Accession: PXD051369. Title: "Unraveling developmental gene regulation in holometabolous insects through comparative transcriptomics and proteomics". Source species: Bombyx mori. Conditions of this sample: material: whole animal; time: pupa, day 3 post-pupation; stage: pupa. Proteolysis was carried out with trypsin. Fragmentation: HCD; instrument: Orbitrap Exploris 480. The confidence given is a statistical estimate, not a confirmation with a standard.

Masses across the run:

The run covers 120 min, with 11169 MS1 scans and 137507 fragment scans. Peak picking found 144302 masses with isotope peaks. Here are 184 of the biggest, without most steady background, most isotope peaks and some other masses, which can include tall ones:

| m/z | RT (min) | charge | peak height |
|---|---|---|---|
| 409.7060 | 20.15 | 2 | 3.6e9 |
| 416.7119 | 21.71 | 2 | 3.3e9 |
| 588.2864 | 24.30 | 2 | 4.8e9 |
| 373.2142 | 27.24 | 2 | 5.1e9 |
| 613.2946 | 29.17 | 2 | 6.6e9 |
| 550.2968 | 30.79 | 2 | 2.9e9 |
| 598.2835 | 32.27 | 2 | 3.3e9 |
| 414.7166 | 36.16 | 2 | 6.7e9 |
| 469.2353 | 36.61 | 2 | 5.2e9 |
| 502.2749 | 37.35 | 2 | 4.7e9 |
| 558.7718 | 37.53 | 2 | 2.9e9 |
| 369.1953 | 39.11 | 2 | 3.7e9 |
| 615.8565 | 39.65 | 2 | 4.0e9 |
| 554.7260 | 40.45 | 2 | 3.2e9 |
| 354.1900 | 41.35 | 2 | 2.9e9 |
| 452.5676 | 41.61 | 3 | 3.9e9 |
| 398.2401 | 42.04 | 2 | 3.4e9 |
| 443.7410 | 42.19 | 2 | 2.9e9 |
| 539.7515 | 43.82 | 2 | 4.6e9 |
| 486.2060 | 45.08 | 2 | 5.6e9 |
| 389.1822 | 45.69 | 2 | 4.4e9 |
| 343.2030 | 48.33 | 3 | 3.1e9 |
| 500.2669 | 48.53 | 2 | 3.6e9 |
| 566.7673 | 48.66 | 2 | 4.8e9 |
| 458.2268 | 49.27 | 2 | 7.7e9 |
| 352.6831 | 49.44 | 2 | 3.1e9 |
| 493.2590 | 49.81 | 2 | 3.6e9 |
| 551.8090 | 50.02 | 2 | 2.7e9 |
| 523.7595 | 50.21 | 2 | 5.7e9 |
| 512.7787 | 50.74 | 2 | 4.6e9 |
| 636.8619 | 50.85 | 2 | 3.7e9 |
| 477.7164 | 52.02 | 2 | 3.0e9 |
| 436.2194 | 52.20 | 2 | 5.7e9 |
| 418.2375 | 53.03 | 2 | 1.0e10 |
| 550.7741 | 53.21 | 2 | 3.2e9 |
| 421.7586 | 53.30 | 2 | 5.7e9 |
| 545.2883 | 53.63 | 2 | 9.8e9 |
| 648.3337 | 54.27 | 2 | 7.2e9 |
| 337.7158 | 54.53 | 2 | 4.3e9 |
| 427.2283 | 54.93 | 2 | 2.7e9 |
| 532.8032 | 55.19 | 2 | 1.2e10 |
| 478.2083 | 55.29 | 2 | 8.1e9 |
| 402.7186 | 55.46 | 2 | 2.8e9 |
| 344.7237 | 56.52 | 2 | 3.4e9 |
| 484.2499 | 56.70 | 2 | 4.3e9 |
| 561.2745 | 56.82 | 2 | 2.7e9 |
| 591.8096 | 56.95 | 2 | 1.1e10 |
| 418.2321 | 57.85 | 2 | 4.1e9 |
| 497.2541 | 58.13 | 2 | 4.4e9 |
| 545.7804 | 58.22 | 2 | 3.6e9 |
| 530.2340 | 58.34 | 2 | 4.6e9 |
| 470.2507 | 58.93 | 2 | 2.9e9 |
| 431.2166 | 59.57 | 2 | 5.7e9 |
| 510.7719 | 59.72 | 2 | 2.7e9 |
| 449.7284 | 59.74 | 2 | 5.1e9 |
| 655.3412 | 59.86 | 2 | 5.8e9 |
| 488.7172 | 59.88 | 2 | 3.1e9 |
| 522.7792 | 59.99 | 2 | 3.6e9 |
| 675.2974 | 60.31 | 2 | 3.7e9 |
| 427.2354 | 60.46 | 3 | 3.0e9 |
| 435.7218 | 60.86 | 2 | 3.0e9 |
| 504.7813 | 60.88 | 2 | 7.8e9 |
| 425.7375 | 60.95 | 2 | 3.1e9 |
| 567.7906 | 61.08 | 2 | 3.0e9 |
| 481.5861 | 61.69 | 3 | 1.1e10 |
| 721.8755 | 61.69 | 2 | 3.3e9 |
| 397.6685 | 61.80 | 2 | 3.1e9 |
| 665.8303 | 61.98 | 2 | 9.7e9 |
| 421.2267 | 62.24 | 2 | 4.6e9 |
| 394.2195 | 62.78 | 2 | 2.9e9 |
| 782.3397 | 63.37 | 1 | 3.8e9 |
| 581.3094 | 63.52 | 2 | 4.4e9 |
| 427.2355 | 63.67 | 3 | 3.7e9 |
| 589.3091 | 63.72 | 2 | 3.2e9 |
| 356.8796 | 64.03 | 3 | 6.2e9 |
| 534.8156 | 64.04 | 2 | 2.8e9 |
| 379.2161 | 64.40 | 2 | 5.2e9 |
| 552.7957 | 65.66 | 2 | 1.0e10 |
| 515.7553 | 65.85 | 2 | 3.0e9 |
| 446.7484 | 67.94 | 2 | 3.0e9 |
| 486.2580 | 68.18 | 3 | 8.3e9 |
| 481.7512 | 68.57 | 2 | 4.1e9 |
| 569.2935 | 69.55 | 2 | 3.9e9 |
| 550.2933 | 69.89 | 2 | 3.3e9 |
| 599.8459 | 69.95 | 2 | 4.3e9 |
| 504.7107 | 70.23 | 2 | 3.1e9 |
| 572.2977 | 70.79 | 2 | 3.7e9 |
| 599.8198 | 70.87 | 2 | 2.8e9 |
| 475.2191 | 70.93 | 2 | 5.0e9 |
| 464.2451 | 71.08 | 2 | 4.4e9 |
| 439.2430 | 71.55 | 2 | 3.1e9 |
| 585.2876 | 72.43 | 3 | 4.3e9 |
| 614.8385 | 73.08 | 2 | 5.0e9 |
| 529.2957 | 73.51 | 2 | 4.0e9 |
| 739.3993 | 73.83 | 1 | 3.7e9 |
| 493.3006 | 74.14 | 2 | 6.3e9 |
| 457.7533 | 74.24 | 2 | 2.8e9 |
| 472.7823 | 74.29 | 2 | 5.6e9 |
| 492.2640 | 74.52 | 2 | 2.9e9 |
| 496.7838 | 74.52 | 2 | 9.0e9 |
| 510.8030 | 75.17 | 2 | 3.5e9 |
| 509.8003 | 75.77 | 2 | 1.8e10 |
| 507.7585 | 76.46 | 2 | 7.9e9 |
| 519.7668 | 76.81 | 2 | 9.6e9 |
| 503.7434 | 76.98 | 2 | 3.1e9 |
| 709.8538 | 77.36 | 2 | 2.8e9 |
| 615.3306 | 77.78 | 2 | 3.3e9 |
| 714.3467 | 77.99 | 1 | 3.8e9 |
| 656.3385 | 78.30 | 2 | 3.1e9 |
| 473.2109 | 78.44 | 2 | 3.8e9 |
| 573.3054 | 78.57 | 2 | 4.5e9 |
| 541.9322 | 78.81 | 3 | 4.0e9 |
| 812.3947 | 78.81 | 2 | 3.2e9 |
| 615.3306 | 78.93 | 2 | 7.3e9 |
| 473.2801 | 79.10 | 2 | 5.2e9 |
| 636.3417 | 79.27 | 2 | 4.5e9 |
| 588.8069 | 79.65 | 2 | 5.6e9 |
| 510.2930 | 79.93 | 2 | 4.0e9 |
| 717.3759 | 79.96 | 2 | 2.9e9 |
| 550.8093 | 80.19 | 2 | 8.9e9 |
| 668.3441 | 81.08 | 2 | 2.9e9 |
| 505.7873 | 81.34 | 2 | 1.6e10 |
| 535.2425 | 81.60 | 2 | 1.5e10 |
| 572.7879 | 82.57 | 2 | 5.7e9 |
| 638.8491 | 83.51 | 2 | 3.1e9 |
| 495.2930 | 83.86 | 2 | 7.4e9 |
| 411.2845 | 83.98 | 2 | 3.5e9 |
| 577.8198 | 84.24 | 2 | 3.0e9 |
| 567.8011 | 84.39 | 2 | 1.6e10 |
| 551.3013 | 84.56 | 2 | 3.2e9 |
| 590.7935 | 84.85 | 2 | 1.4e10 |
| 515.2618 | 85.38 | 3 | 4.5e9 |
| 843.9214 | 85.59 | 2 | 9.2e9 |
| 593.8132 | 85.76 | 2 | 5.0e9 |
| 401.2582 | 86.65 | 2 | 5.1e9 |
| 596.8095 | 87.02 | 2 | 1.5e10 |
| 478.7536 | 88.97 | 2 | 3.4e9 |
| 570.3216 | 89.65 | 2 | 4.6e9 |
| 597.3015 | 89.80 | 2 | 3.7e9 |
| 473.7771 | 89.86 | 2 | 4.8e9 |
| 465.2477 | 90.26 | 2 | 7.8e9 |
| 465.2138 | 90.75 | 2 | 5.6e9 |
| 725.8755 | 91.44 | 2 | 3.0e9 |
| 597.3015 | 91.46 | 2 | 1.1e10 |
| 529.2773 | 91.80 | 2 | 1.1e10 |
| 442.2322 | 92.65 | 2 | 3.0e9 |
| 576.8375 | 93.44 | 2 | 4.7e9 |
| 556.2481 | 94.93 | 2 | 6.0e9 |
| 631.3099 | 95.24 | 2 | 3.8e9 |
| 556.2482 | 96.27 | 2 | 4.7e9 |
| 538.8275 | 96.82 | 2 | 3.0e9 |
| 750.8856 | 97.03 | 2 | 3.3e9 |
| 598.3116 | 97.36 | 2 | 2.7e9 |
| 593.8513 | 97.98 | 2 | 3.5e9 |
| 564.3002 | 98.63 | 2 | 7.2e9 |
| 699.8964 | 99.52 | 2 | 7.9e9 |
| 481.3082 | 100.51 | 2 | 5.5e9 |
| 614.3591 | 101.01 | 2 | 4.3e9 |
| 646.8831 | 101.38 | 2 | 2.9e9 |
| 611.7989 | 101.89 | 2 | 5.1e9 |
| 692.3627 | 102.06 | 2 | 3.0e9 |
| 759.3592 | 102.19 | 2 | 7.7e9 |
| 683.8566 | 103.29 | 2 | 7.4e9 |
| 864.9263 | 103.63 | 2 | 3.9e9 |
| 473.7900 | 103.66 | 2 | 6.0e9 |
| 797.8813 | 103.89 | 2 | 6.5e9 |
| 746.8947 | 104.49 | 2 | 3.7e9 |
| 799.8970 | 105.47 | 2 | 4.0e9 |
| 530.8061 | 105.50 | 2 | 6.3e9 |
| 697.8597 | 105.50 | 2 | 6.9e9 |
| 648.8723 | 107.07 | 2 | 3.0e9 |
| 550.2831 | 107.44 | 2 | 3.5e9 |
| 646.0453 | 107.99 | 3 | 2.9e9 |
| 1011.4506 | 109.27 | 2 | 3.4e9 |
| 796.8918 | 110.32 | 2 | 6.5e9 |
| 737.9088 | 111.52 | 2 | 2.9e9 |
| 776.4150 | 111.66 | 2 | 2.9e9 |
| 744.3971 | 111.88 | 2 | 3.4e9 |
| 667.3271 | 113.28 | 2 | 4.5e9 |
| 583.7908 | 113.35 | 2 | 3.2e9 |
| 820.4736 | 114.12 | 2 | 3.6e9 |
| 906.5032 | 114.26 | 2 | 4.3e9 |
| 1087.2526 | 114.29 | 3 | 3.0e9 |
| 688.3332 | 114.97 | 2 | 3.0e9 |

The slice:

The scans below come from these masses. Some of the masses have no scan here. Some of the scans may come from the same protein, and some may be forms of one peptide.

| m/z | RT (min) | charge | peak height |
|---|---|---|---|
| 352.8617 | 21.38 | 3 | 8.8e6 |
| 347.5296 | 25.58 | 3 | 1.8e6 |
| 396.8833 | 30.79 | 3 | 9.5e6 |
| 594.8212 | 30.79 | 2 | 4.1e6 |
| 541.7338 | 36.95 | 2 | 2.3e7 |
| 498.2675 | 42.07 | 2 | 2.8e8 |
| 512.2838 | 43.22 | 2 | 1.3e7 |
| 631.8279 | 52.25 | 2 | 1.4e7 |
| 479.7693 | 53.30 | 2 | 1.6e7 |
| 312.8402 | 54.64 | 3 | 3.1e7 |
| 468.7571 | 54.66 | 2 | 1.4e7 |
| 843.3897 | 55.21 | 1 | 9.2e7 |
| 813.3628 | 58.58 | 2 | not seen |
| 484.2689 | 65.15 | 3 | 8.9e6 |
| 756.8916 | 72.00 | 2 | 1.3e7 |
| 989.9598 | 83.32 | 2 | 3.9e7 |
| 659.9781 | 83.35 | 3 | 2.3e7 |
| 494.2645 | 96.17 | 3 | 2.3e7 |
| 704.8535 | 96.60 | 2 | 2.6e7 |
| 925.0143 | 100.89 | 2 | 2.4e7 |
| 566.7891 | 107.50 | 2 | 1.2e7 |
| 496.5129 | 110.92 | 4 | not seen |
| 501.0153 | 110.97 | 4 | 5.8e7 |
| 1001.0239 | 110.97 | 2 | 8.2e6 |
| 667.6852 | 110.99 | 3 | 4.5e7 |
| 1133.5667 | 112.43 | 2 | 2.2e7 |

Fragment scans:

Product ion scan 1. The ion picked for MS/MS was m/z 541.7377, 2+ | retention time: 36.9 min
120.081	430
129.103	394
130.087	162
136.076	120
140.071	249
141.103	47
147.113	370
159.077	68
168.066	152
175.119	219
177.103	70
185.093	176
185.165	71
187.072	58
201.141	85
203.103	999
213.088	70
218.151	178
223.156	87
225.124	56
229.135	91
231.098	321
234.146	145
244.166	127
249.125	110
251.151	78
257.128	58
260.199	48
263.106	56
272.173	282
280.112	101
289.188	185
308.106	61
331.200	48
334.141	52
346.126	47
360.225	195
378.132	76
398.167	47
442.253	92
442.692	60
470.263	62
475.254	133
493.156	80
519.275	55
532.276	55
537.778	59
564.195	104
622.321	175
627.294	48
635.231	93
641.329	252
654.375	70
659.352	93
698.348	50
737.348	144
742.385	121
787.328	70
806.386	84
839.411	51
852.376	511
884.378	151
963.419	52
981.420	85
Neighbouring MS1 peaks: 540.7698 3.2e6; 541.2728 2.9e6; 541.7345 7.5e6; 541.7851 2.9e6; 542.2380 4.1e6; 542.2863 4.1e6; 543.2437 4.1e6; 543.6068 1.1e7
Explained peaks: 147.113 -> y1 +K | 218.151 -> y2 +A | 289.188 -> y3 +A | 360.225 -> y4 +A | 475.254 -> y5 +D | 622.321 -> y6 +F | 737.348 -> y7 +D | 852.376 -> y8 +D | 981.420 -> y9 +E | 231.098 -> b2 +TE | 346.126 -> b3 +D | 129.103 -> y1-H2O | 130.087 -> y1-NH3 | 213.088 -> b2-H2O | 203.103 -> a2 | 159.077 -> int. DA-CO | 187.072 -> int. DA | 263.106 -> int. DF | 334.141 -> int. FDA | 378.132 -> int. DDF | 493.156 -> int. DDFD | 120.081 -> imm(F)
Suggested sequence: TEDDFDAAAK - near certain

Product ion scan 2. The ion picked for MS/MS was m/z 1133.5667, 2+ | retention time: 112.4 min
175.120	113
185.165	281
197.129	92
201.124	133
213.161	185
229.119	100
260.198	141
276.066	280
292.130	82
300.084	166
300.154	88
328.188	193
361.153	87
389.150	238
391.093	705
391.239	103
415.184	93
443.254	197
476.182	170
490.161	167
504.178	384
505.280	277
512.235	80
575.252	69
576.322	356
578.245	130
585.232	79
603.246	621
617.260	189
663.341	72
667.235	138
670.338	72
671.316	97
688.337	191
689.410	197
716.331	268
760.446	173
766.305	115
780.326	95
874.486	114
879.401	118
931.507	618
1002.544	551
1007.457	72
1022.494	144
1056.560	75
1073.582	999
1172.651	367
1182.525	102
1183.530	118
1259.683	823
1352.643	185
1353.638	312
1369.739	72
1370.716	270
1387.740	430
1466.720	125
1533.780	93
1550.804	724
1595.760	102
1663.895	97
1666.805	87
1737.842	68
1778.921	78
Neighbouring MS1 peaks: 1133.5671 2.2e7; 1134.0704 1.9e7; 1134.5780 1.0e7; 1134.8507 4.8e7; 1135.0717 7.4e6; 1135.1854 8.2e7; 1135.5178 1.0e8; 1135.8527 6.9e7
Explained peaks: 260.198 -> y2 +LK | 391.239 -> y3 +M | 505.280 -> y4 +N | 576.322 -> y5 +A | 689.410 -> y6 +L | 760.446 -> y7 +A | 874.486 -> y8 +N | 931.507 -> y9 +G | 1002.544 -> y10 +A | 1073.582 -> y11 +A | 1172.651 -> y12 +V | 1259.683 -> y13 +S | 1387.740 -> y14 +Q | 1550.804 -> y15 +Y | 1663.895 -> y16 +I | 1778.921 -> y17 +D | 213.161 -> b2 +LV | 328.188 -> b3 +D | 603.246 -> b5 +C[Carbamidomethyl]D | 716.331 -> b6 +I | 879.401 -> b7 +Y | 1007.457 -> b8 +Q | 1056.560 -> y11-NH3 | 1369.739 -> y14-H2O | 1370.716 -> y14-NH3 | 1533.780 -> y15-NH3 | 585.232 -> b5-H2O | 185.165 -> a2 | 575.252 -> a5 | 688.337 -> a6 | 201.124 -> int. DI-CO | 229.119 -> int. DI | 276.066 -> int. DC[Carbamidomethyl] | 292.130 -> int. YQ | 389.150 -> int. C[Carbamidomethyl]DI | 391.093 -> int. DC[Carbamidomethyl]D | 490.161 -> int. VDC[Carbamidomethyl]D | 504.178 -> int. DC[Carbamidomethyl]DI
Suggested sequence: LVDC[Carbamidomethyl]DIYQSVAAGNALANMLK - near certain

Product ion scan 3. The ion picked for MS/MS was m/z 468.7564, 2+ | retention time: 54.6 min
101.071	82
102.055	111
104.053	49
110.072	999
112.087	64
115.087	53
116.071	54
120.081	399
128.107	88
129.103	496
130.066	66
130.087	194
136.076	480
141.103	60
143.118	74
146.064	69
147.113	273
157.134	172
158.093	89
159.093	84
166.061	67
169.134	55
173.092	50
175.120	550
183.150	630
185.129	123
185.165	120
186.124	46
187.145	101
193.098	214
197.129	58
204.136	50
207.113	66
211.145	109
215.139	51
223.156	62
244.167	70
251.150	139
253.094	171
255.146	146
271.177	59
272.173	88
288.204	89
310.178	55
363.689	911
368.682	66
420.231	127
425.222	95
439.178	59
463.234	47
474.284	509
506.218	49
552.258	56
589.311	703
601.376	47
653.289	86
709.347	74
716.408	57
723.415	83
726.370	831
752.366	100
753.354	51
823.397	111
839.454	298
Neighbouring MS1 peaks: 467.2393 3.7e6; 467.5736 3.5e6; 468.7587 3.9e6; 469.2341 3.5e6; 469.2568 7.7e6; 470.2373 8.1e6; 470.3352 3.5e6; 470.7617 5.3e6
Explained peaks: 175.120 -> y1 +R | 288.204 -> y2 +L | 474.284 -> y3 +W | 589.311 -> y4 +D | 726.370 -> y5 +H | 363.689 -> y5^2 | 839.454 -> y6 +L | 420.231 -> y6^2 | 211.145 -> b2 +PL | 463.234 -> b4 +HD | 158.093 -> y1-NH3 | 271.177 -> y2-NH3 | 709.347 -> y5-NH3 | 183.150 -> a2 | 223.156 -> int. LH-CO | 251.150 -> int. LH | 253.094 -> int. HD | 552.258 -> int. LHDW | 110.072 -> imm(H) | 112.087 -> imm(R-NH3) | 159.093 -> imm(W)
Suggested sequence: PLHDWLR - near certain

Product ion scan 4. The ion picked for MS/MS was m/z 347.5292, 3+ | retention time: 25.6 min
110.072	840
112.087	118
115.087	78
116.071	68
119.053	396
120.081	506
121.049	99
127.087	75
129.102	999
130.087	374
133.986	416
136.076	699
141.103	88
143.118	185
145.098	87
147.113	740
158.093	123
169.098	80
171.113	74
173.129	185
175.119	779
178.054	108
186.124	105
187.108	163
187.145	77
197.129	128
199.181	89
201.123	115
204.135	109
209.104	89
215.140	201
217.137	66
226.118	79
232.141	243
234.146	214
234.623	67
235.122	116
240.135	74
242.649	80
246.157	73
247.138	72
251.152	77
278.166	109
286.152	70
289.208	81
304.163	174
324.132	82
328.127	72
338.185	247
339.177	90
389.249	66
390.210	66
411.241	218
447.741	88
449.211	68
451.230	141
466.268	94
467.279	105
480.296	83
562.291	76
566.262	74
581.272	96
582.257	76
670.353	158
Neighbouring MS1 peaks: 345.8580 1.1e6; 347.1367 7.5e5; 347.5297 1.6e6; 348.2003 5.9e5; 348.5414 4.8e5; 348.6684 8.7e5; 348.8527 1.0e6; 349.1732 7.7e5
Explained peaks: 147.113 -> y1 +K | 234.146 -> y2 +S | 242.649 -> y4^2 +HL | 278.166 -> y5^2 +A | 670.353 -> y6 +D | 447.741 -> b8^2 | 129.102 -> y1-H2O | 130.087 -> y1-NH3 | 240.135 -> b2-H2O | 234.623 -> b4-H2O^2 | 235.122 -> b4-NH3^2 | 324.132 -> int. DAH | 338.185 -> int. HLS | 110.072 -> imm(H)
Suggested sequence: KELDAHLSK - near certain

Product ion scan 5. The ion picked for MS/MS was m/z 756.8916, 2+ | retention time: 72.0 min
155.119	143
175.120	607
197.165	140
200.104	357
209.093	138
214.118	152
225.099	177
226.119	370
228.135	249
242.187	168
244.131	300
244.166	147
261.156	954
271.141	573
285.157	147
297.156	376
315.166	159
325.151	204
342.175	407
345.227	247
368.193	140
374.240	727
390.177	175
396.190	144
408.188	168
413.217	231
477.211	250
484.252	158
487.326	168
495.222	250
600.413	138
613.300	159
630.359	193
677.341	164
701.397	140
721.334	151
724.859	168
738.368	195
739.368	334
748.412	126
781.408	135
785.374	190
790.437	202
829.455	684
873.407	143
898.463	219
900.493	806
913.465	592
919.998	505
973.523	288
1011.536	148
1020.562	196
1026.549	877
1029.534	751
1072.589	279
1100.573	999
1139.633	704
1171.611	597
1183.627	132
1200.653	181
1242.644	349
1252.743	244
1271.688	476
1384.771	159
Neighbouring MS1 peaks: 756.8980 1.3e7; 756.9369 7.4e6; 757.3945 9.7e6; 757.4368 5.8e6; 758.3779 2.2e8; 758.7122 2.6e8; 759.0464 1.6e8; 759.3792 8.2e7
Explained peaks: 175.120 -> y1 +R | 630.359 -> y6 | 701.397 -> y7 +A | 829.455 -> y9 +AG | 900.493 -> y10 +A | 1029.534 -> y11 +E | 1100.573 -> y12 +A | 1171.611 -> y13 +A | 1242.644 -> y14 +A | 271.141 -> b3 +AAQ | 342.175 -> b4 +A | 413.217 -> b5 +A | 484.252 -> b6 +A | 613.300 -> b7 +E | 677.341 -> y15-NH3^2 | 325.151 -> b4-NH3 | 396.190 -> b5-NH3 | 200.104 -> int. AAG | 214.118 -> int. AAA
Suggested sequence: AAQAAAEAAGAAAEALR - near certain
Likely co-fragmented peptide: KLAQVEEDLILNK/2 at m/z 756.93, with 242.187 -> b2 | 261.156 -> y2 | 374.240 -> y3 | 487.326 -> y4 | 600.413 -> y5 | 913.465 -> b8 | 973.523 -> y8 | 1026.549 -> b9 | 1072.589 -> y9 | 1139.633 -> b10 | 1200.653 -> y10 | 1271.688 -> y11 | 1384.771 -> y12

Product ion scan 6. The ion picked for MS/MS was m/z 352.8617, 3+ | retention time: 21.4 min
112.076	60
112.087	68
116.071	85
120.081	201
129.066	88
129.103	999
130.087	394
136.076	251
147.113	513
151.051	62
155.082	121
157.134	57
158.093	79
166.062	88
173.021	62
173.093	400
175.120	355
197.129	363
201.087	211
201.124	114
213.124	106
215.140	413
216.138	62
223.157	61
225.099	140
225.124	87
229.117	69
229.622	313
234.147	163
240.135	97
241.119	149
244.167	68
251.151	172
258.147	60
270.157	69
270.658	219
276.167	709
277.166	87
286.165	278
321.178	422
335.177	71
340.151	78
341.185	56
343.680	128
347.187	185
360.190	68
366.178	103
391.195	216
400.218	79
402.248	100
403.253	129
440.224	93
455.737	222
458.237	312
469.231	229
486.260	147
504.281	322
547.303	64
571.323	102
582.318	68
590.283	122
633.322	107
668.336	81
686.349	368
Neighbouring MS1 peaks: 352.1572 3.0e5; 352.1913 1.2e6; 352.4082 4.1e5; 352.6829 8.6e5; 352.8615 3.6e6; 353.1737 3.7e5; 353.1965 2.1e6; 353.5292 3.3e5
Relative to scan 4, the neutral mass is about 16.00 Da heavier. Recurring here: scan 4's y1 and y2. Moved by the same mass, divided by the ion's charge: scan 4's b8^2 to 455.737, y5^2 to 286.165, y6 to 686.349.
Explained peaks: 147.113 -> y1 +K | 234.147 -> y2 +S | 571.323 -> y5 +AH[Oxidation]L | 286.165 -> y5^2 | 686.349 -> y6 +D | 343.680 -> y6^2 | 400.218 -> y7^2 +L | 258.147 -> b2 +KE | 486.260 -> b4 +LD | 455.737 -> b8^2 | 129.103 -> y1-H2O | 130.087 -> y1-NH3 | 216.138 -> y2-H2O | 668.336 -> y6-H2O | 240.135 -> b2-H2O | 241.119 -> b2-NH3 | 469.231 -> b4-NH3 | 347.187 -> parent-NH3^3
Suggested sequence: KELDAH[Oxidation]LSK - likely

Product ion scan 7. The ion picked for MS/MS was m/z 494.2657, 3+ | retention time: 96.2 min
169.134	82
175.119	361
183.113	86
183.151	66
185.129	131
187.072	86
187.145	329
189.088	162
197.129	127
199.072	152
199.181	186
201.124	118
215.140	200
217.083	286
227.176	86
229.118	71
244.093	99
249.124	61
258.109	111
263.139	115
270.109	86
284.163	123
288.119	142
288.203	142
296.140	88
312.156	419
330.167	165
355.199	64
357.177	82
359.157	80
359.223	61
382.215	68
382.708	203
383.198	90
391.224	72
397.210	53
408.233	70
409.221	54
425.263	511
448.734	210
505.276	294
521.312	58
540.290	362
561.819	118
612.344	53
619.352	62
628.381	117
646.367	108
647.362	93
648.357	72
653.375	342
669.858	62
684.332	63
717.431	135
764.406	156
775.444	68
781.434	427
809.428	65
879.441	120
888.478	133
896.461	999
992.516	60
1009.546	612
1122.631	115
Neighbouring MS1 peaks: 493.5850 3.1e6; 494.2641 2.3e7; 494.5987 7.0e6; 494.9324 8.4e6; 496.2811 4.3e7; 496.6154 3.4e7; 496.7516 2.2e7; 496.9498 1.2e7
Explained peaks: 175.119 -> y1 +R | 288.203 -> y2 +L | 425.263 -> y3 +H | 540.290 -> y4 +D | 653.375 -> y5 +L | 781.434 -> y6 +Q | 391.224 -> y6^2 | 896.461 -> y7 +D | 448.734 -> y7^2 | 1009.546 -> y8 +L | 505.276 -> y8^2 | 1122.631 -> y9 +L | 561.819 -> y9^2 | 612.344 -> y10^2 +T | 669.858 -> y11^2 +D | 258.109 -> b3 +AAD | 359.157 -> b4 +T | 408.233 -> y3-NH3 | 764.406 -> y6-NH3 | 382.215 -> y6-H2O^2 | 382.708 -> y6-NH3^2 | 879.441 -> y7-NH3 | 992.516 -> y8-NH3 | 187.072 -> int. AD | 187.145 -> int. TL-CO | 189.088 -> int. DT-CO | 197.129 -> int. TL-H2O | 199.072 -> int. DT-H2O | 199.181 -> int. LL-CO | 201.124 -> int. LD-CO | 215.140 -> int. TL | 217.083 -> int. DT | 227.176 -> int. LL | 229.118 -> int. LD | 244.093 -> int. DQ | 270.109 -> int. ADT-H2O | 288.119 -> int. ADT | 312.156 -> int. DTL-H2O | 330.167 -> int. DTL | 357.177 -> int. LDQ
Suggested sequence: AADTLLDQLDHLR - near certain

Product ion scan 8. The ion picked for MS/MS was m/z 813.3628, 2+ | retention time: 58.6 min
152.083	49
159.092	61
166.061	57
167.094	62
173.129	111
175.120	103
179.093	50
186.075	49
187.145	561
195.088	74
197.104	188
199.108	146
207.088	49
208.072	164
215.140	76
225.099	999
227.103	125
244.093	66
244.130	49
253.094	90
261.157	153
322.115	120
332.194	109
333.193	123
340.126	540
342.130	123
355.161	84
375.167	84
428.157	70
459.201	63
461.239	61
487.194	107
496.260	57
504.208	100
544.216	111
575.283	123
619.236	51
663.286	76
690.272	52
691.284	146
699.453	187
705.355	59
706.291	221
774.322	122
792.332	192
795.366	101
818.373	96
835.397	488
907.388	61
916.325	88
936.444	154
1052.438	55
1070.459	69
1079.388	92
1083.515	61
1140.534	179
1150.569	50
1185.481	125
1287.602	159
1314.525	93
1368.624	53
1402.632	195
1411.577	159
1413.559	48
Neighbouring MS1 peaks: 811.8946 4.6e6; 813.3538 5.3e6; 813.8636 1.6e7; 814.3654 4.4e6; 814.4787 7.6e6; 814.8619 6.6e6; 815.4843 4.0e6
Explained peaks: 333.193 -> y2 +WK | 496.260 -> y3 +Y | 907.388 -> y6 +NC[Carbamidomethyl]H | 1070.459 -> y7 +Y | 1185.481 -> y8 +D | 1314.525 -> y9 +E | 1411.577 -> y10 +P | 706.291 -> y10^2 | 215.140 -> b2 +TL | 187.145 -> a2 | 159.092 -> imm(W)
Suggested sequence: TLPEDYNC[Carbamidomethyl]HYWK - very likely

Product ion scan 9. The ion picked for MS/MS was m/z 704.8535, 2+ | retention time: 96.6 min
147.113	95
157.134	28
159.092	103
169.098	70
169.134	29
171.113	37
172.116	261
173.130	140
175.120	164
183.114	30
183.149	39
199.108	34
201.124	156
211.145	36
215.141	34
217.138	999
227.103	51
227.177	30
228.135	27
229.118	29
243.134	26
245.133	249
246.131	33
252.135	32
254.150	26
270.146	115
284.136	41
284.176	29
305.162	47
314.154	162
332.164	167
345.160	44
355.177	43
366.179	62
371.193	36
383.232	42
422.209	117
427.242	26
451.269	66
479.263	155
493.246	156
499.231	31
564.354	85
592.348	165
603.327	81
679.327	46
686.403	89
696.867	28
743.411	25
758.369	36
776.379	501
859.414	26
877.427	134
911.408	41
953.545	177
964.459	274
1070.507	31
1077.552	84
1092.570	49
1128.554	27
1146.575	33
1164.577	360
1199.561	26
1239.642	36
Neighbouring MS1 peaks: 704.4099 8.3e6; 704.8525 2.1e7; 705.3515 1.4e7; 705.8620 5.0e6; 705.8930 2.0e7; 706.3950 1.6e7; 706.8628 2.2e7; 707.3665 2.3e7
Explained peaks: 147.113 -> y1 +K | 422.209 -> y4 +GSM | 493.246 -> y5 +A | 679.327 -> y6 +W | 776.379 -> y7 +P | 877.427 -> y8 +T | 964.459 -> y9 +S | 1077.552 -> y10 +L | 1164.577 -> y11 +S | 245.133 -> b2 +MI | 332.164 -> b3 +S | 758.369 -> y7-H2O | 859.414 -> y8-H2O | 1146.575 -> y11-H2O | 314.154 -> b3-H2O | 427.242 -> b4-H2O | 217.138 -> a2 | 171.113 -> int. TP-CO | 173.130 -> int. IS-CO | 183.114 -> int. IS-H2O | 199.108 -> int. TP | 201.124 -> int. IS | 355.177 -> int. PWA | 499.231 -> int. PWAGS | 159.092 -> imm(W)
Suggested sequence: MISLSTPWAGSMK - near certain

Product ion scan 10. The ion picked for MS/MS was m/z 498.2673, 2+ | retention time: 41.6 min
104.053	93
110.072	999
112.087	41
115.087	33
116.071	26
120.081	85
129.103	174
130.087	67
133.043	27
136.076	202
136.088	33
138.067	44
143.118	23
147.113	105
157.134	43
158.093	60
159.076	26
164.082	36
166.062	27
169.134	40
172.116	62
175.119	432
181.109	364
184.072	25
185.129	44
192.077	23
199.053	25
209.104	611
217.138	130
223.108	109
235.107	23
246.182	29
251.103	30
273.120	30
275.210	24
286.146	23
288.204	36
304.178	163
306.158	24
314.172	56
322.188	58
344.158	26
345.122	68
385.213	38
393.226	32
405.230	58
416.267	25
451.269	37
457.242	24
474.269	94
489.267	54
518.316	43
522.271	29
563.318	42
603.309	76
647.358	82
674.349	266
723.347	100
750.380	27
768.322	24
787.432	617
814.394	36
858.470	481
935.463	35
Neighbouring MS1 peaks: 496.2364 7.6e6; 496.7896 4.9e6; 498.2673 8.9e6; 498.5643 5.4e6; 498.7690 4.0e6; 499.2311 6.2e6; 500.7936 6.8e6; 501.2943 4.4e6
Explained peaks: 175.119 -> y1 +R | 474.269 -> y4 +LAD | 603.309 -> y5 +E | 674.349 -> y6 +A | 787.432 -> y7 +L | 858.470 -> y8 +A | 209.104 -> b2 +HA | 322.188 -> b3 +L | 393.226 -> b4 +A | 522.271 -> b5 +E | 158.093 -> y1-NH3 | 273.120 -> y2-NH3 | 344.158 -> y3-NH3 | 457.242 -> y4-NH3 | 385.213 -> y7-H2O^2 | 304.178 -> b3-H2O | 181.109 -> a2 | 489.267 -> parent-H2O^2 | 157.134 -> int. AL-CO | 185.129 -> int. AL | 314.172 -> int. LAE | 110.072 -> imm(H) | 112.087 -> imm(R-NH3)
Suggested sequence: HALAELADR - near certain

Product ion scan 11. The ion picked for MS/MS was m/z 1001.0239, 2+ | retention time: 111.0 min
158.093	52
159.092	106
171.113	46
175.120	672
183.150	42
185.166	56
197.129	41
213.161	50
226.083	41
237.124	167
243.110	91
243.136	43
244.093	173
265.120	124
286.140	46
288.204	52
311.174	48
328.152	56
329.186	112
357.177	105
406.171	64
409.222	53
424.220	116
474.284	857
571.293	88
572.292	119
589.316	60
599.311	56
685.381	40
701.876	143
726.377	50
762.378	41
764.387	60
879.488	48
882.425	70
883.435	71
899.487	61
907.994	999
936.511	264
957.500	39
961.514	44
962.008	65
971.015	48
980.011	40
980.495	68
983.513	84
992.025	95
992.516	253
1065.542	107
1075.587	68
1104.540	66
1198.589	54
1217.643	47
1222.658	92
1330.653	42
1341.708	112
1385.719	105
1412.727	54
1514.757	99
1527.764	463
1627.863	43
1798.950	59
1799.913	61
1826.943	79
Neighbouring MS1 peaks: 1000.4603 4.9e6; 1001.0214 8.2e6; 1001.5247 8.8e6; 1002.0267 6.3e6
Relative to scan 3, this peptide measures about 1064.54 Da heavier. Shared peaks include scan 3's y1, y2, y3, y4 and y5. Shifted by that mass: that scan's b4 to 1527.764 (b13 here).
Explained peaks: 175.120 -> y1 +R | 288.204 -> y2 +L | 474.284 -> y3 +W | 589.316 -> y4 +D | 726.377 -> y5 +H | 936.511 -> y7 +PL | 701.876 -> y10^2 +YFR | 879.488 -> y13^2 +LLE | 907.994 -> y14^2 +G | 244.093 -> b3 +ADG | 357.177 -> b4 +L | 599.311 -> b6 +LE | 762.378 -> b7 +Y | 1065.542 -> b9 +FR | 1412.727 -> b12 +PLH | 1527.764 -> b13 +D | 764.387 -> b13^2 | 1826.943 -> b15 +WL | 158.093 -> y1-NH3 | 571.293 -> y4-H2O | 572.292 -> y4-NH3 | 1075.587 -> y8-NH3 | 1222.658 -> y9-NH3 | 1385.719 -> y10-NH3 | 1514.757 -> y11-NH3 | 1627.863 -> y12-NH3 | 899.487 -> y14-NH3^2 | 226.083 -> b3-H2O | 329.186 -> a4 | 992.025 -> parent-H2O^2 | 992.516 -> parent-NH3^2 | 171.113 -> int. GL | 243.136 -> int. LE | 286.140 -> int. DGL | 159.092 -> imm(W)
Suggested sequence: ADGLLEYFRPLHDWLR - near certain

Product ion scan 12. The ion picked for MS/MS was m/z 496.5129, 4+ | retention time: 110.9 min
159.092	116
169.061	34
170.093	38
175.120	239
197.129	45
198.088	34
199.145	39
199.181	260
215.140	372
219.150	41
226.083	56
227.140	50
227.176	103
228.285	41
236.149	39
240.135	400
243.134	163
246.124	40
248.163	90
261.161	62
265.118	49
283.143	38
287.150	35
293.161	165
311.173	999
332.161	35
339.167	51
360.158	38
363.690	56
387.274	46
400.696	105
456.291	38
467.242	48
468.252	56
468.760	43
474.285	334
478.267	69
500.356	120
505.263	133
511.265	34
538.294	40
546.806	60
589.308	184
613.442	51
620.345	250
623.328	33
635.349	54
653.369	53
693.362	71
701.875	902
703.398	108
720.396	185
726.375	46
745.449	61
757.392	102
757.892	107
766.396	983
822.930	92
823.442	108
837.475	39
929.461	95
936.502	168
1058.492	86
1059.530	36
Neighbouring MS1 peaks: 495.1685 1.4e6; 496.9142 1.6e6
Against scan 11, the neutral mass is about 18.01 Da lighter. Recurring here: that scan's y1, y3, y4, y5, y7 and y10^2. Moved by the same mass: that scan's b3 to 226.083, b4 to 339.167.
Explained peaks: 175.120 -> y1 +R | 474.285 -> y3 +WL | 589.308 -> y4 +D | 726.375 -> y5 +H | 363.690 -> y5^2 | 936.502 -> y7 +PL | 468.760 -> y7^2 | 546.806 -> y8^2 +R | 620.345 -> y9^2 +F | 701.875 -> y10^2 +Y | 468.252 -> y10^3 | 766.396 -> y11^2 +E | 511.265 -> y11^3 | 822.930 -> y12^2 +L | 169.061 -> b2 +AD[Dehydrated] | 226.083 -> b3 +G | 339.167 -> b4 +L | 538.294 -> y8-NH3^2 | 693.362 -> y10-NH3^2 | 757.392 -> y11-H2O^2 | 757.892 -> y11-NH3^2 | 198.088 -> a3 | 311.173 -> a4 | 199.181 -> int. LL-CO | 215.140 -> int. LE-CO | 227.176 -> int. LL | 243.134 -> int. LE | 467.242 -> int. YFR | 159.092 -> imm(W)
Suggested sequence: AD[Dehydrated]GLLEYFRPLHDWLR - very likely

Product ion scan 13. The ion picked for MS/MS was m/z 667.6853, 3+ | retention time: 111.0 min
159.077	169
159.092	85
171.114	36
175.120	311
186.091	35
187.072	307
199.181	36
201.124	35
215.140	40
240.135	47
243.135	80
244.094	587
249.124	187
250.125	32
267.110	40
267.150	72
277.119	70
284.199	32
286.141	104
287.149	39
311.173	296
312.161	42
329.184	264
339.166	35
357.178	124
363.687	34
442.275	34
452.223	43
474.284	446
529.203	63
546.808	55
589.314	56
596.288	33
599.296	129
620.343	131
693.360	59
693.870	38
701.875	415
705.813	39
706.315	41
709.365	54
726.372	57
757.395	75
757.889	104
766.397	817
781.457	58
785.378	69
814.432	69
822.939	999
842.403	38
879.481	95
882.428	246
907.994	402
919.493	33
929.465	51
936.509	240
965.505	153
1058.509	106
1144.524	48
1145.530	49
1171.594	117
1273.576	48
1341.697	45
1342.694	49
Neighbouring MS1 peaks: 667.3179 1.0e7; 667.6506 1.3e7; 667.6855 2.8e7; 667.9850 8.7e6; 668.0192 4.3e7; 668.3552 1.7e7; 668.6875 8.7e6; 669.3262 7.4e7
The same neutral mass as scan 11, at another charge and at about the same time. The peaks in common include scan 11's y1, y3, y4, y5, y7, y10^2, y13^2 and y14^2.
Explained peaks: 175.120 -> y1 +R | 474.284 -> y3 +WL | 589.314 -> y4 +D | 726.372 -> y5 +H | 363.687 -> y5^2 | 936.509 -> y7 +PL | 546.808 -> y8^2 +R | 620.343 -> y9^2 +F | 701.875 -> y10^2 +Y | 766.397 -> y11^2 +E | 822.939 -> y12^2 +L | 879.481 -> y13^2 +L | 907.994 -> y14^2 +G | 965.505 -> y15^2 +D | 187.072 -> b2 +AD | 244.094 -> b3 +G | 357.178 -> b4 +L | 693.360 -> y10-NH3^2 | 757.395 -> y11-H2O^2 | 757.889 -> y11-NH3^2 | 814.432 -> y12-NH3^2 | 339.166 -> b4-H2O | 159.077 -> a2 | 329.184 -> a4 | 171.114 -> int. GL | 215.140 -> int. LE-CO | 243.135 -> int. LE | 284.199 -> int. GLL | 286.141 -> int. DGL | 596.288 -> int. EYFR | 159.092 -> imm(W)
Suggested sequence: ADGLLEYFRPLHDWLR - near certain

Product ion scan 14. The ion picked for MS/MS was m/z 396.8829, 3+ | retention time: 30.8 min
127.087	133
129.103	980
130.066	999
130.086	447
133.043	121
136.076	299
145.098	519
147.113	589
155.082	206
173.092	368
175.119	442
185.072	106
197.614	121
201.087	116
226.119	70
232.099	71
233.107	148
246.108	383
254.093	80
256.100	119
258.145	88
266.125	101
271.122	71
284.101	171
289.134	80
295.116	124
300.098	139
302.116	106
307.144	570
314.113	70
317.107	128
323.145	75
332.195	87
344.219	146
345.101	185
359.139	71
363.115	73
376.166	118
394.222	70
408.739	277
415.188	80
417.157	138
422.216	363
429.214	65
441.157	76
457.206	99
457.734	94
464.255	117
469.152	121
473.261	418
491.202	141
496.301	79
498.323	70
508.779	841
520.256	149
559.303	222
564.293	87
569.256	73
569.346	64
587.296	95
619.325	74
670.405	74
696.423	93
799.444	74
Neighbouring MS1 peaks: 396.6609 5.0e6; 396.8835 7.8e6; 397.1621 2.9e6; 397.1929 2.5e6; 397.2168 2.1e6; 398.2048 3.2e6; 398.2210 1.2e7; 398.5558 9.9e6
Explained peaks: 175.119 -> y1 +R | 344.219 -> y6^2 | 408.739 -> y7^2 +E | 473.261 -> y8^2 +E | 508.779 -> y9^2 +A | 559.303 -> y10^2 +T | 173.092 -> b2 +AT | 670.405 -> y6-NH3 | 799.444 -> y7-NH3 | 464.255 -> y8-H2O^2 | 155.082 -> b2-H2O | 226.119 -> b3-H2O | 145.098 -> a2
Suggested sequence: ATAEETAALRR - near certain

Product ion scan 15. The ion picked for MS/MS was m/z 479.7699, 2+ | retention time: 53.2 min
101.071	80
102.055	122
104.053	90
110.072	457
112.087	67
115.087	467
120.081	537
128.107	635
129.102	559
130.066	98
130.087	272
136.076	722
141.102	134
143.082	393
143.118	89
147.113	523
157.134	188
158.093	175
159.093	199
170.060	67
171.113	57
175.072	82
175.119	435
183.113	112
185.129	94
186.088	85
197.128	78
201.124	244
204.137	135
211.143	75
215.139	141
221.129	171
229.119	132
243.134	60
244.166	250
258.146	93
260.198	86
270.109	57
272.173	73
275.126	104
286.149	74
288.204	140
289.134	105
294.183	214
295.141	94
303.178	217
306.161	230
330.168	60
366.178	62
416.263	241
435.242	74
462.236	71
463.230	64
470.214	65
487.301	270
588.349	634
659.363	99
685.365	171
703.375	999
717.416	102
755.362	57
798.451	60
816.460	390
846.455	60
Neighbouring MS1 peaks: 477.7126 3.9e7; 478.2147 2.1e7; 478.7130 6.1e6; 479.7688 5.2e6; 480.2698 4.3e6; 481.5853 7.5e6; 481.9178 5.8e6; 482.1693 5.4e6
Explained peaks: 175.119 -> y1 +R | 303.178 -> y3 +GA | 416.263 -> y4 +L | 487.301 -> y5 +A | 588.349 -> y6 +T | 703.375 -> y7 +D | 816.460 -> y8 +L | 143.082 -> b2 +AA | 158.093 -> y1-NH3 | 286.149 -> y3-NH3 | 685.365 -> y7-H2O | 798.451 -> y8-H2O | 115.087 -> a2 | 330.168 -> int. LDT | 112.087 -> imm(R-NH3)
Suggested sequence: AALDTALGAR - near certain

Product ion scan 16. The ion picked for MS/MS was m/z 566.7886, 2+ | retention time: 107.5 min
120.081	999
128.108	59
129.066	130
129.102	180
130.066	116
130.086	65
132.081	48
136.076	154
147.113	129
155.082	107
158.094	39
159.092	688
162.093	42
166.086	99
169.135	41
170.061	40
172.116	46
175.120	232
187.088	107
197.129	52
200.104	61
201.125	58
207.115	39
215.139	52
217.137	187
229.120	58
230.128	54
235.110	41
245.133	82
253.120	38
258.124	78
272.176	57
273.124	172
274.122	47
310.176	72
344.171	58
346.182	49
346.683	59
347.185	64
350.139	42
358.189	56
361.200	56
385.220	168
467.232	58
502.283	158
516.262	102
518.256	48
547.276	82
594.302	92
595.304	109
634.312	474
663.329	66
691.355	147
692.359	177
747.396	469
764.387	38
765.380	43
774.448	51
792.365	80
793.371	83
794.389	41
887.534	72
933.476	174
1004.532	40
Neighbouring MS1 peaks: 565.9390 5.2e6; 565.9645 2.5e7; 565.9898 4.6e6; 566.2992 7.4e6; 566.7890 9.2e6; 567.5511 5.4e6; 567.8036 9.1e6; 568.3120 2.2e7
Explained peaks: 175.120 -> y1 +R | 361.200 -> y2 +W | 547.276 -> y3 +W | 634.312 -> y4 +S | 747.396 -> y5 +L | 933.476 -> y6 +W | 129.066 -> b2 +AG | 200.104 -> b3 +A | 158.094 -> y1-NH3 | 344.171 -> y2-NH3 | 159.092 -> imm(W)
Suggested sequence: AGAWLSWWR - near certain

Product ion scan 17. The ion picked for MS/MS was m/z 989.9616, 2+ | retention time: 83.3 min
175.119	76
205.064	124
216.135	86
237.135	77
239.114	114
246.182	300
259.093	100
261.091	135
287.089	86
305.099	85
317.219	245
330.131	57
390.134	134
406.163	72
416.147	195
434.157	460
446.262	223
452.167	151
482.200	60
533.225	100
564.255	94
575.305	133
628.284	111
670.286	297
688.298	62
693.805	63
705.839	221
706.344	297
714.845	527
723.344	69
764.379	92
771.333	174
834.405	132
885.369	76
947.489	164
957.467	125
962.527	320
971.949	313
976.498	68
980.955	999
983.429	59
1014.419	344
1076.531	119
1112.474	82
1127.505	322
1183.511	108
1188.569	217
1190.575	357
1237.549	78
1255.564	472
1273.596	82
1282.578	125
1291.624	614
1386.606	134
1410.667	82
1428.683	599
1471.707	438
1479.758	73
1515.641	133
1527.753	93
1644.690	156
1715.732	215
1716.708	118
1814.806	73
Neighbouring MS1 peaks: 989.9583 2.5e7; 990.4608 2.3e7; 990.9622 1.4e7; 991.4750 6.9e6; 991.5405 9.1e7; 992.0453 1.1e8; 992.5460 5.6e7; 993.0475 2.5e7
Explained peaks: 175.119 -> y1 +R | 976.498 -> y9 | 1188.569 -> y11 +PD | 1471.707 -> y13 +PW | 205.064 -> b2 +M[Oxidation]G | 957.467 -> parent-CH4SO^2 | 980.955 -> parent-NH3^2
Suggested sequence: M[Oxidation]GSSKPWPDAMEALTGQR as its M+1 isotope - toss-up

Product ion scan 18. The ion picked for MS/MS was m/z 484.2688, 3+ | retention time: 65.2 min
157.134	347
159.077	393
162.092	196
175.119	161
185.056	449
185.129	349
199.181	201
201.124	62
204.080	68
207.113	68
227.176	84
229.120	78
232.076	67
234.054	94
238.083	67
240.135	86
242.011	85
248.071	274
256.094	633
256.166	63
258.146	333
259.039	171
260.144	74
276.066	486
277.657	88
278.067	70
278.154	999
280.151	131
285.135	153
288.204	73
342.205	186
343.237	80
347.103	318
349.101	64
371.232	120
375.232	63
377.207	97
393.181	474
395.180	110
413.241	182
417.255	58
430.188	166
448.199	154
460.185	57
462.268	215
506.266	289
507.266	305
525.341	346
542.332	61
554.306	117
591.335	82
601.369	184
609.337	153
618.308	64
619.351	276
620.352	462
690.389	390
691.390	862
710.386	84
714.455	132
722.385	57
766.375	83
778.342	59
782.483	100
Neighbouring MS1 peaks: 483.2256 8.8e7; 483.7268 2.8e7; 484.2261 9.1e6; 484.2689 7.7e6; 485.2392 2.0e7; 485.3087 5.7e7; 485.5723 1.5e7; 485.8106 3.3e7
Explained peaks: 175.119 -> y1 +R | 288.204 -> y2 +L | 375.232 -> y3 +S | 462.268 -> y4 +S | 609.337 -> y5 +F | 710.386 -> y6 +T | 227.176 -> b2 +LL | 199.181 -> a2
Suggested sequence: LLKEDAATFSSLR - very likely
Likely co-fragmented peptide: DC[Carbamidomethyl]ALIDMK/2 at m/z 483.23, with 276.066 -> b2 | 278.154 -> y2 | 347.103 -> b3 | 393.181 -> y3 | 460.185 -> b4 | 506.266 -> y4 | 619.351 -> y5 | 690.389 -> y6

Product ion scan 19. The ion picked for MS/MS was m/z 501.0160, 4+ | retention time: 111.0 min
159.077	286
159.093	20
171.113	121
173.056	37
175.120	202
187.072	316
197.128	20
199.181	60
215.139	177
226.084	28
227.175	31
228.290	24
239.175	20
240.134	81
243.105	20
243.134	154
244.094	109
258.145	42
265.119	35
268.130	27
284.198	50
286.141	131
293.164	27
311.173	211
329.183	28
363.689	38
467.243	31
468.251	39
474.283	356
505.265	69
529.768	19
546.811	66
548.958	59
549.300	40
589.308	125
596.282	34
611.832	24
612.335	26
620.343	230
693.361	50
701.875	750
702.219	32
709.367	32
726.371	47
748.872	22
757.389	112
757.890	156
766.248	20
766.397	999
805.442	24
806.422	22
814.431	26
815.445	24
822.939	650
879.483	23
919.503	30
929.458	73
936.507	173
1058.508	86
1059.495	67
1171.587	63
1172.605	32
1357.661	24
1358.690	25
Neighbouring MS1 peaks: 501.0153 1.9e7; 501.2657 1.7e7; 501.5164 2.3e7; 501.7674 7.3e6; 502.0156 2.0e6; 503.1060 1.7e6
Same neutral mass as scan 13, at another charge and at about the same time. Recurring here: scan 13's y5^2, y7, y8^2, y9^2, y10^2, y11^2, y12^2 and y13^2.
Explained peaks: 175.120 -> y1 +R | 474.283 -> y3 +WL | 589.308 -> y4 +D | 726.371 -> y5 +H | 363.689 -> y5^2 | 936.507 -> y7 +PL | 546.811 -> y8^2 +R | 620.343 -> y9^2 +F | 701.875 -> y10^2 +Y | 468.251 -> y10^3 | 766.397 -> y11^2 +E | 822.939 -> y12^2 +L | 548.958 -> y12^3 | 879.483 -> y13^2 +L | 187.072 -> b2 +AD | 244.094 -> b3 +G | 611.832 -> y9-NH3^2 | 693.361 -> y10-NH3^2 | 757.389 -> y11-H2O^2 | 757.890 -> y11-NH3^2 | 814.431 -> y12-NH3^2 | 226.084 -> b3-H2O | 159.077 -> a2 | 171.113 -> int. GL | 173.056 -> int. DG | 199.181 -> int. LL-CO | 215.139 -> int. LE-CO | 227.175 -> int. LL | 243.134 -> int. LE | 284.198 -> int. GLL | 286.141 -> int. DGL | 467.243 -> int. YFR | 596.282 -> int. EYFR | 159.093 -> imm(W) | 612.335 -> y9-NH3^2 13C
Suggested sequence: ADGLLEYFRPLHDWLR - near certain

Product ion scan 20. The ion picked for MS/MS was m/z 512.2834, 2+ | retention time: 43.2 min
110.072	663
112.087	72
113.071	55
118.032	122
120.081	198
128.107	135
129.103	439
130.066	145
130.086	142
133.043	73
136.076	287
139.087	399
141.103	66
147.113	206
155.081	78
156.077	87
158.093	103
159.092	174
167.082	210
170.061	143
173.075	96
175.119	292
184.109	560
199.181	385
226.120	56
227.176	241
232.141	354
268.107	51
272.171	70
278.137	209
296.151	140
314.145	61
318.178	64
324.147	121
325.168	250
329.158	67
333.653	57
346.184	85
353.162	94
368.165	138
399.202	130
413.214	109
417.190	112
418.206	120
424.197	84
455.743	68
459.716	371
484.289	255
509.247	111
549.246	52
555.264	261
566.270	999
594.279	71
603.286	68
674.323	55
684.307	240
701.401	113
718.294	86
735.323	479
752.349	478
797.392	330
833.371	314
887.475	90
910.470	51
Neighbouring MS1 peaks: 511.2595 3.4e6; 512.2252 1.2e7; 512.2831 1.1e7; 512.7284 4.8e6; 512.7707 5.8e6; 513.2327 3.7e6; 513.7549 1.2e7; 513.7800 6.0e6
Explained peaks: 175.119 -> y1 +R | 232.141 -> y2 +G | 418.206 -> y4 +AD | 555.264 -> y5 +H | 278.137 -> y5^2 | 684.307 -> y6 +E | 797.392 -> y7 +L | 399.202 -> y7^2 | 910.470 -> y8 +L | 455.743 -> y8^2 | 227.176 -> b2 +LL | 158.093 -> y1-NH3 | 329.158 -> y3-H2O | 333.653 -> y6-H2O^2 | 199.181 -> a2 | 110.072 -> imm(H) | 112.087 -> imm(R-NH3)
Suggested sequence: LLLEHADGR - near certain
Likely co-fragmented peptide: HWGGGVLGNK/2 at m/z 512.77, with 147.113 -> y1 | 318.178 -> y3 | 324.147 -> b2 | 594.279 -> b6 | 701.401 -> y8 | 887.475 -> y9

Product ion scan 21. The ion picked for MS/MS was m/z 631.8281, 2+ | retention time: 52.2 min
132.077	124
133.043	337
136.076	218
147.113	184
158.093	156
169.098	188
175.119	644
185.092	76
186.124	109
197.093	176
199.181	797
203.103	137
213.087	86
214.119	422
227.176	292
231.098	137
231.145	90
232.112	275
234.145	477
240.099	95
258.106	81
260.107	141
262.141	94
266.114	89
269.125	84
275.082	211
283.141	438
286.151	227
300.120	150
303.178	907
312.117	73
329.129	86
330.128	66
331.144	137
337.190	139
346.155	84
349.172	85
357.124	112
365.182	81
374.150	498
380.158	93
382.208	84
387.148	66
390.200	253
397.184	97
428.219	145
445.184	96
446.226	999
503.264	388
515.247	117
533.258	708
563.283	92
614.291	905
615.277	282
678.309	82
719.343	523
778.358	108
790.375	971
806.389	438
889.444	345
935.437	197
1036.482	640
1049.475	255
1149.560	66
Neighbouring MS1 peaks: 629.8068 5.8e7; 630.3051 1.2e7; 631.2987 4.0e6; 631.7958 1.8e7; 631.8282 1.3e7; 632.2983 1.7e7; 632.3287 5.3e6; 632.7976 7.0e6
Explained peaks: 147.113 -> y1 +K | 262.141 -> y2 +D | 390.200 -> y4 +GA | 806.389 -> y8 | 935.437 -> y9 +E | 1036.482 -> y10 +T | 1149.560 -> y11 +L | 227.176 -> b2 +LL | 199.181 -> a2
Suggested sequence: LLTESSELGADK - near certain
Likely co-fragmented peptide: VNC[Carbamidomethyl]VAWSPDSK/2 at m/z 631.80, with 214.119 -> b2 | 234.145 -> y2 | 349.172 -> y3 | 374.150 -> b3 | 446.226 -> y4 | 533.258 -> y5 | 719.343 -> y6 | 790.375 -> y7 | 889.444 -> y8 | 1049.475 -> y9

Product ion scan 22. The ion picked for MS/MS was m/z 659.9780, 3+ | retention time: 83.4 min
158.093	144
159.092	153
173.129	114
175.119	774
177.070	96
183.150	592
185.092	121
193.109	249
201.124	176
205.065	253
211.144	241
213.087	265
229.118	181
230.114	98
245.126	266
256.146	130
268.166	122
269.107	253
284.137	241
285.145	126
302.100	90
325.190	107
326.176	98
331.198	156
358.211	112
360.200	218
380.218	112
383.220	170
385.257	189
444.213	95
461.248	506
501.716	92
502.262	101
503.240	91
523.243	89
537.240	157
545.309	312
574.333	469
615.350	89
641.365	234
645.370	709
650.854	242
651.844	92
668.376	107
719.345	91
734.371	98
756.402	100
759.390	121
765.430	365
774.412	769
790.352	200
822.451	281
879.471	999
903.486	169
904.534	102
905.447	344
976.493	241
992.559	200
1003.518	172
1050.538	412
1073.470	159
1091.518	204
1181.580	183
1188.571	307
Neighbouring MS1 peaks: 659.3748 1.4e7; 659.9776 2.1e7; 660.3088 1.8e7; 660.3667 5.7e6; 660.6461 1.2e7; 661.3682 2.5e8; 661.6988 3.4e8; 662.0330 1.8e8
Explained peaks: 175.119 -> y1 +R | 360.200 -> y3 +GQ | 461.248 -> y4 +T | 574.333 -> y5 +L | 645.370 -> y6 +A | 774.412 -> y7 +E | 905.447 -> y8 +M | 976.493 -> y9 +A | 1091.518 -> y10 +D | 1188.571 -> y11 +P | 205.065 -> b2 +M[Oxidation]G | 790.352 -> b7 | 444.213 -> b8^2 +P | 1073.470 -> b10 +DA | 537.240 -> b10^2 | 158.093 -> y1-NH3 | 756.402 -> y7-H2O | 177.070 -> a2 | 185.092 -> int. PD-CO | 213.087 -> int. PD | 159.092 -> imm(W)
Suggested sequence: M[Oxidation]GSSKPWPDAMEALTGQR - near certain

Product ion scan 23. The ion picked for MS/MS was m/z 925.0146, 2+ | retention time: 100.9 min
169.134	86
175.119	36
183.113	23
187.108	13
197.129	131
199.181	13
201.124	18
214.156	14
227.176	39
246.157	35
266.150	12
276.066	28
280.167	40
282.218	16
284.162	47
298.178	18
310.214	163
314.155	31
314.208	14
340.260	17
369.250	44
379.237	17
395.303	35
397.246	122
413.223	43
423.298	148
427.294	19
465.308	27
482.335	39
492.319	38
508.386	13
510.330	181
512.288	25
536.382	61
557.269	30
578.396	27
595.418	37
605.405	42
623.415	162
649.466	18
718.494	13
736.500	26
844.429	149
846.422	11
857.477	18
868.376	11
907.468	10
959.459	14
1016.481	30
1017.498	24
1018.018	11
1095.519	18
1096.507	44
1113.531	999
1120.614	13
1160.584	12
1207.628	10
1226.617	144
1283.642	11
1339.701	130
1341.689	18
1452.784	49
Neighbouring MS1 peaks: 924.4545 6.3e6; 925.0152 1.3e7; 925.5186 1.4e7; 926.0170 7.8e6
Explained peaks: 175.119 -> y1 +R | 246.157 -> y2 +A | 844.429 -> y8 | 959.459 -> y9 +D | 1016.481 -> y10 +G | 1113.531 -> y11 +P | 557.269 -> y11^2 | 1226.617 -> y12 +I | 1339.701 -> y13 +L | 1452.784 -> y14 +I | 201.124 -> b2 +LS | 298.178 -> b3 +P | 397.246 -> b4 +V | 510.330 -> b5 +I | 623.415 -> b6 +L | 736.500 -> b7 +I | 1095.519 -> y11-H2O | 1096.507 -> y11-NH3 | 183.113 -> b2-H2O | 280.167 -> b3-H2O | 379.237 -> b4-H2O | 492.319 -> b5-H2O | 605.405 -> b6-H2O | 718.494 -> b7-H2O | 369.250 -> a4 | 482.335 -> a5 | 595.418 -> a6 | 169.134 -> int. PV-CO | 197.129 -> int. PV | 199.181 -> int. IL-CO | 227.176 -> int. IL | 266.150 -> int. SPV-H2O | 284.162 -> int. SPV | 310.214 -> int. PVI | 340.260 -> int. ILI | 423.298 -> int. PVIL | 536.382 -> int. PVILI
Suggested sequence: LSPVILIPGDGGNQLEAR - near certain

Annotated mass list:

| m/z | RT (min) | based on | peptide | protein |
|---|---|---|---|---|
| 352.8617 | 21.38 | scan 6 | KELDAH[Oxidation]LSK (uncertain) | Protein bicaudal D (A0A8R2M5D0), if the peptide is right |
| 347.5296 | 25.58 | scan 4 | KELDAHLSK | Protein bicaudal D (A0A8R2M5D0) |
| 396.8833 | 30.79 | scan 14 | ATAEETAALRR | Protein bicaudal D (A0A8R2M5D0) |
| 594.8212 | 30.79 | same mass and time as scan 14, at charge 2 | ATAEETAALRR | Protein bicaudal D (A0A8R2M5D0) |
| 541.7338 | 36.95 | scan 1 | TEDDFDAAAK | BmAcer |
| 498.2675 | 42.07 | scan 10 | HALAELADR | Protein bicaudal D (A0A8R2M5D0) |
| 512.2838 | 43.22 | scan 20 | LLLEHADGR | Protein bicaudal D (A0A8R2M5D0) |
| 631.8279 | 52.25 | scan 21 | LLTESSELGADK | Protein bicaudal D (A0A8R2M5D0) |
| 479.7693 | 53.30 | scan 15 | AALDTALGAR | Protein bicaudal D (A0A8R2M5D0) |
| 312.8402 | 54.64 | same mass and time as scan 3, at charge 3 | PLHDWLR | BmAcer |
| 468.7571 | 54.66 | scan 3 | PLHDWLR | BmAcer |
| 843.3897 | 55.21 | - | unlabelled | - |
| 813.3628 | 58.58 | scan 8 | TLPEDYNC[Carbamidomethyl]HYWK | BmAcer |
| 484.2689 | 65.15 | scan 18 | LLKEDAATFSSLR | Protein bicaudal D (A0A8R2M5D0) |
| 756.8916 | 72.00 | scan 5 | AAQAAAEAAGAAAEALR | Protein bicaudal D (A0A8R2M5D0) |
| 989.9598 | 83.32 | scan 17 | M[Oxidation]GSSKPWPDAMEALTGQR as its M+1 isotope (uncertain) | BmAcer, if the peptide is right |
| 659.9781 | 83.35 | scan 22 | M[Oxidation]GSSKPWPDAMEALTGQR | BmAcer |
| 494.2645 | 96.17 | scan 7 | AADTLLDQLDHLR | Protein bicaudal D (A0A8R2M5D0) |
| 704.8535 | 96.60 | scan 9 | MISLSTPWAGSMK | Group XV phospholipase A2 (A0A8R2AI49) |
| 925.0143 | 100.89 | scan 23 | LSPVILIPGDGGNQLEAR | Group XV phospholipase A2 (A0A8R2AI49) |
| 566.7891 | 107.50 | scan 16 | AGAWLSWWR | Protein bicaudal D (A0A8R2M5D0) |
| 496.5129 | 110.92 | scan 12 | AD[Dehydrated]GLLEYFRPLHDWLR | BmAcer |
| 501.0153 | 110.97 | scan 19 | ADGLLEYFRPLHDWLR | BmAcer |
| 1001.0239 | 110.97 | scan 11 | ADGLLEYFRPLHDWLR | BmAcer |
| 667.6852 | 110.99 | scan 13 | ADGLLEYFRPLHDWLR | BmAcer |
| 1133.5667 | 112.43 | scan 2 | LVDC[Carbamidomethyl]DIYQSVAAGNALANMLK | BmAcer |

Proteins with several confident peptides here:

- Scans 1, 2, 3, 8, 11, 12, 13, 19 and 22: 6 peptides of Angiotensin-converting enzyme (BmAcer, Q9NDS8). These scans cover residues 470-481, 496-505, 547-585 and 589-604 of its 648 residues. Scan 17 may belong here too.
- Scans 4, 5, 7, 10, 14, 15, 16, 18, 20 and 21: 10 peptides of Protein bicaudal D (A0A8R2M5D0). These scans cover residues 134-145, 216-226, 251-259, 337-353, 385-393, 425-433, 494-502, 535-557 and 640-652 of its 729 residues. Scan 6 may belong here too.
- Scans 9 and 23: 2 peptides of Group XV phospholipase A2 (A0A8R2AI49). These scans cover residues 26-43 and 213-225 of its 410 residues.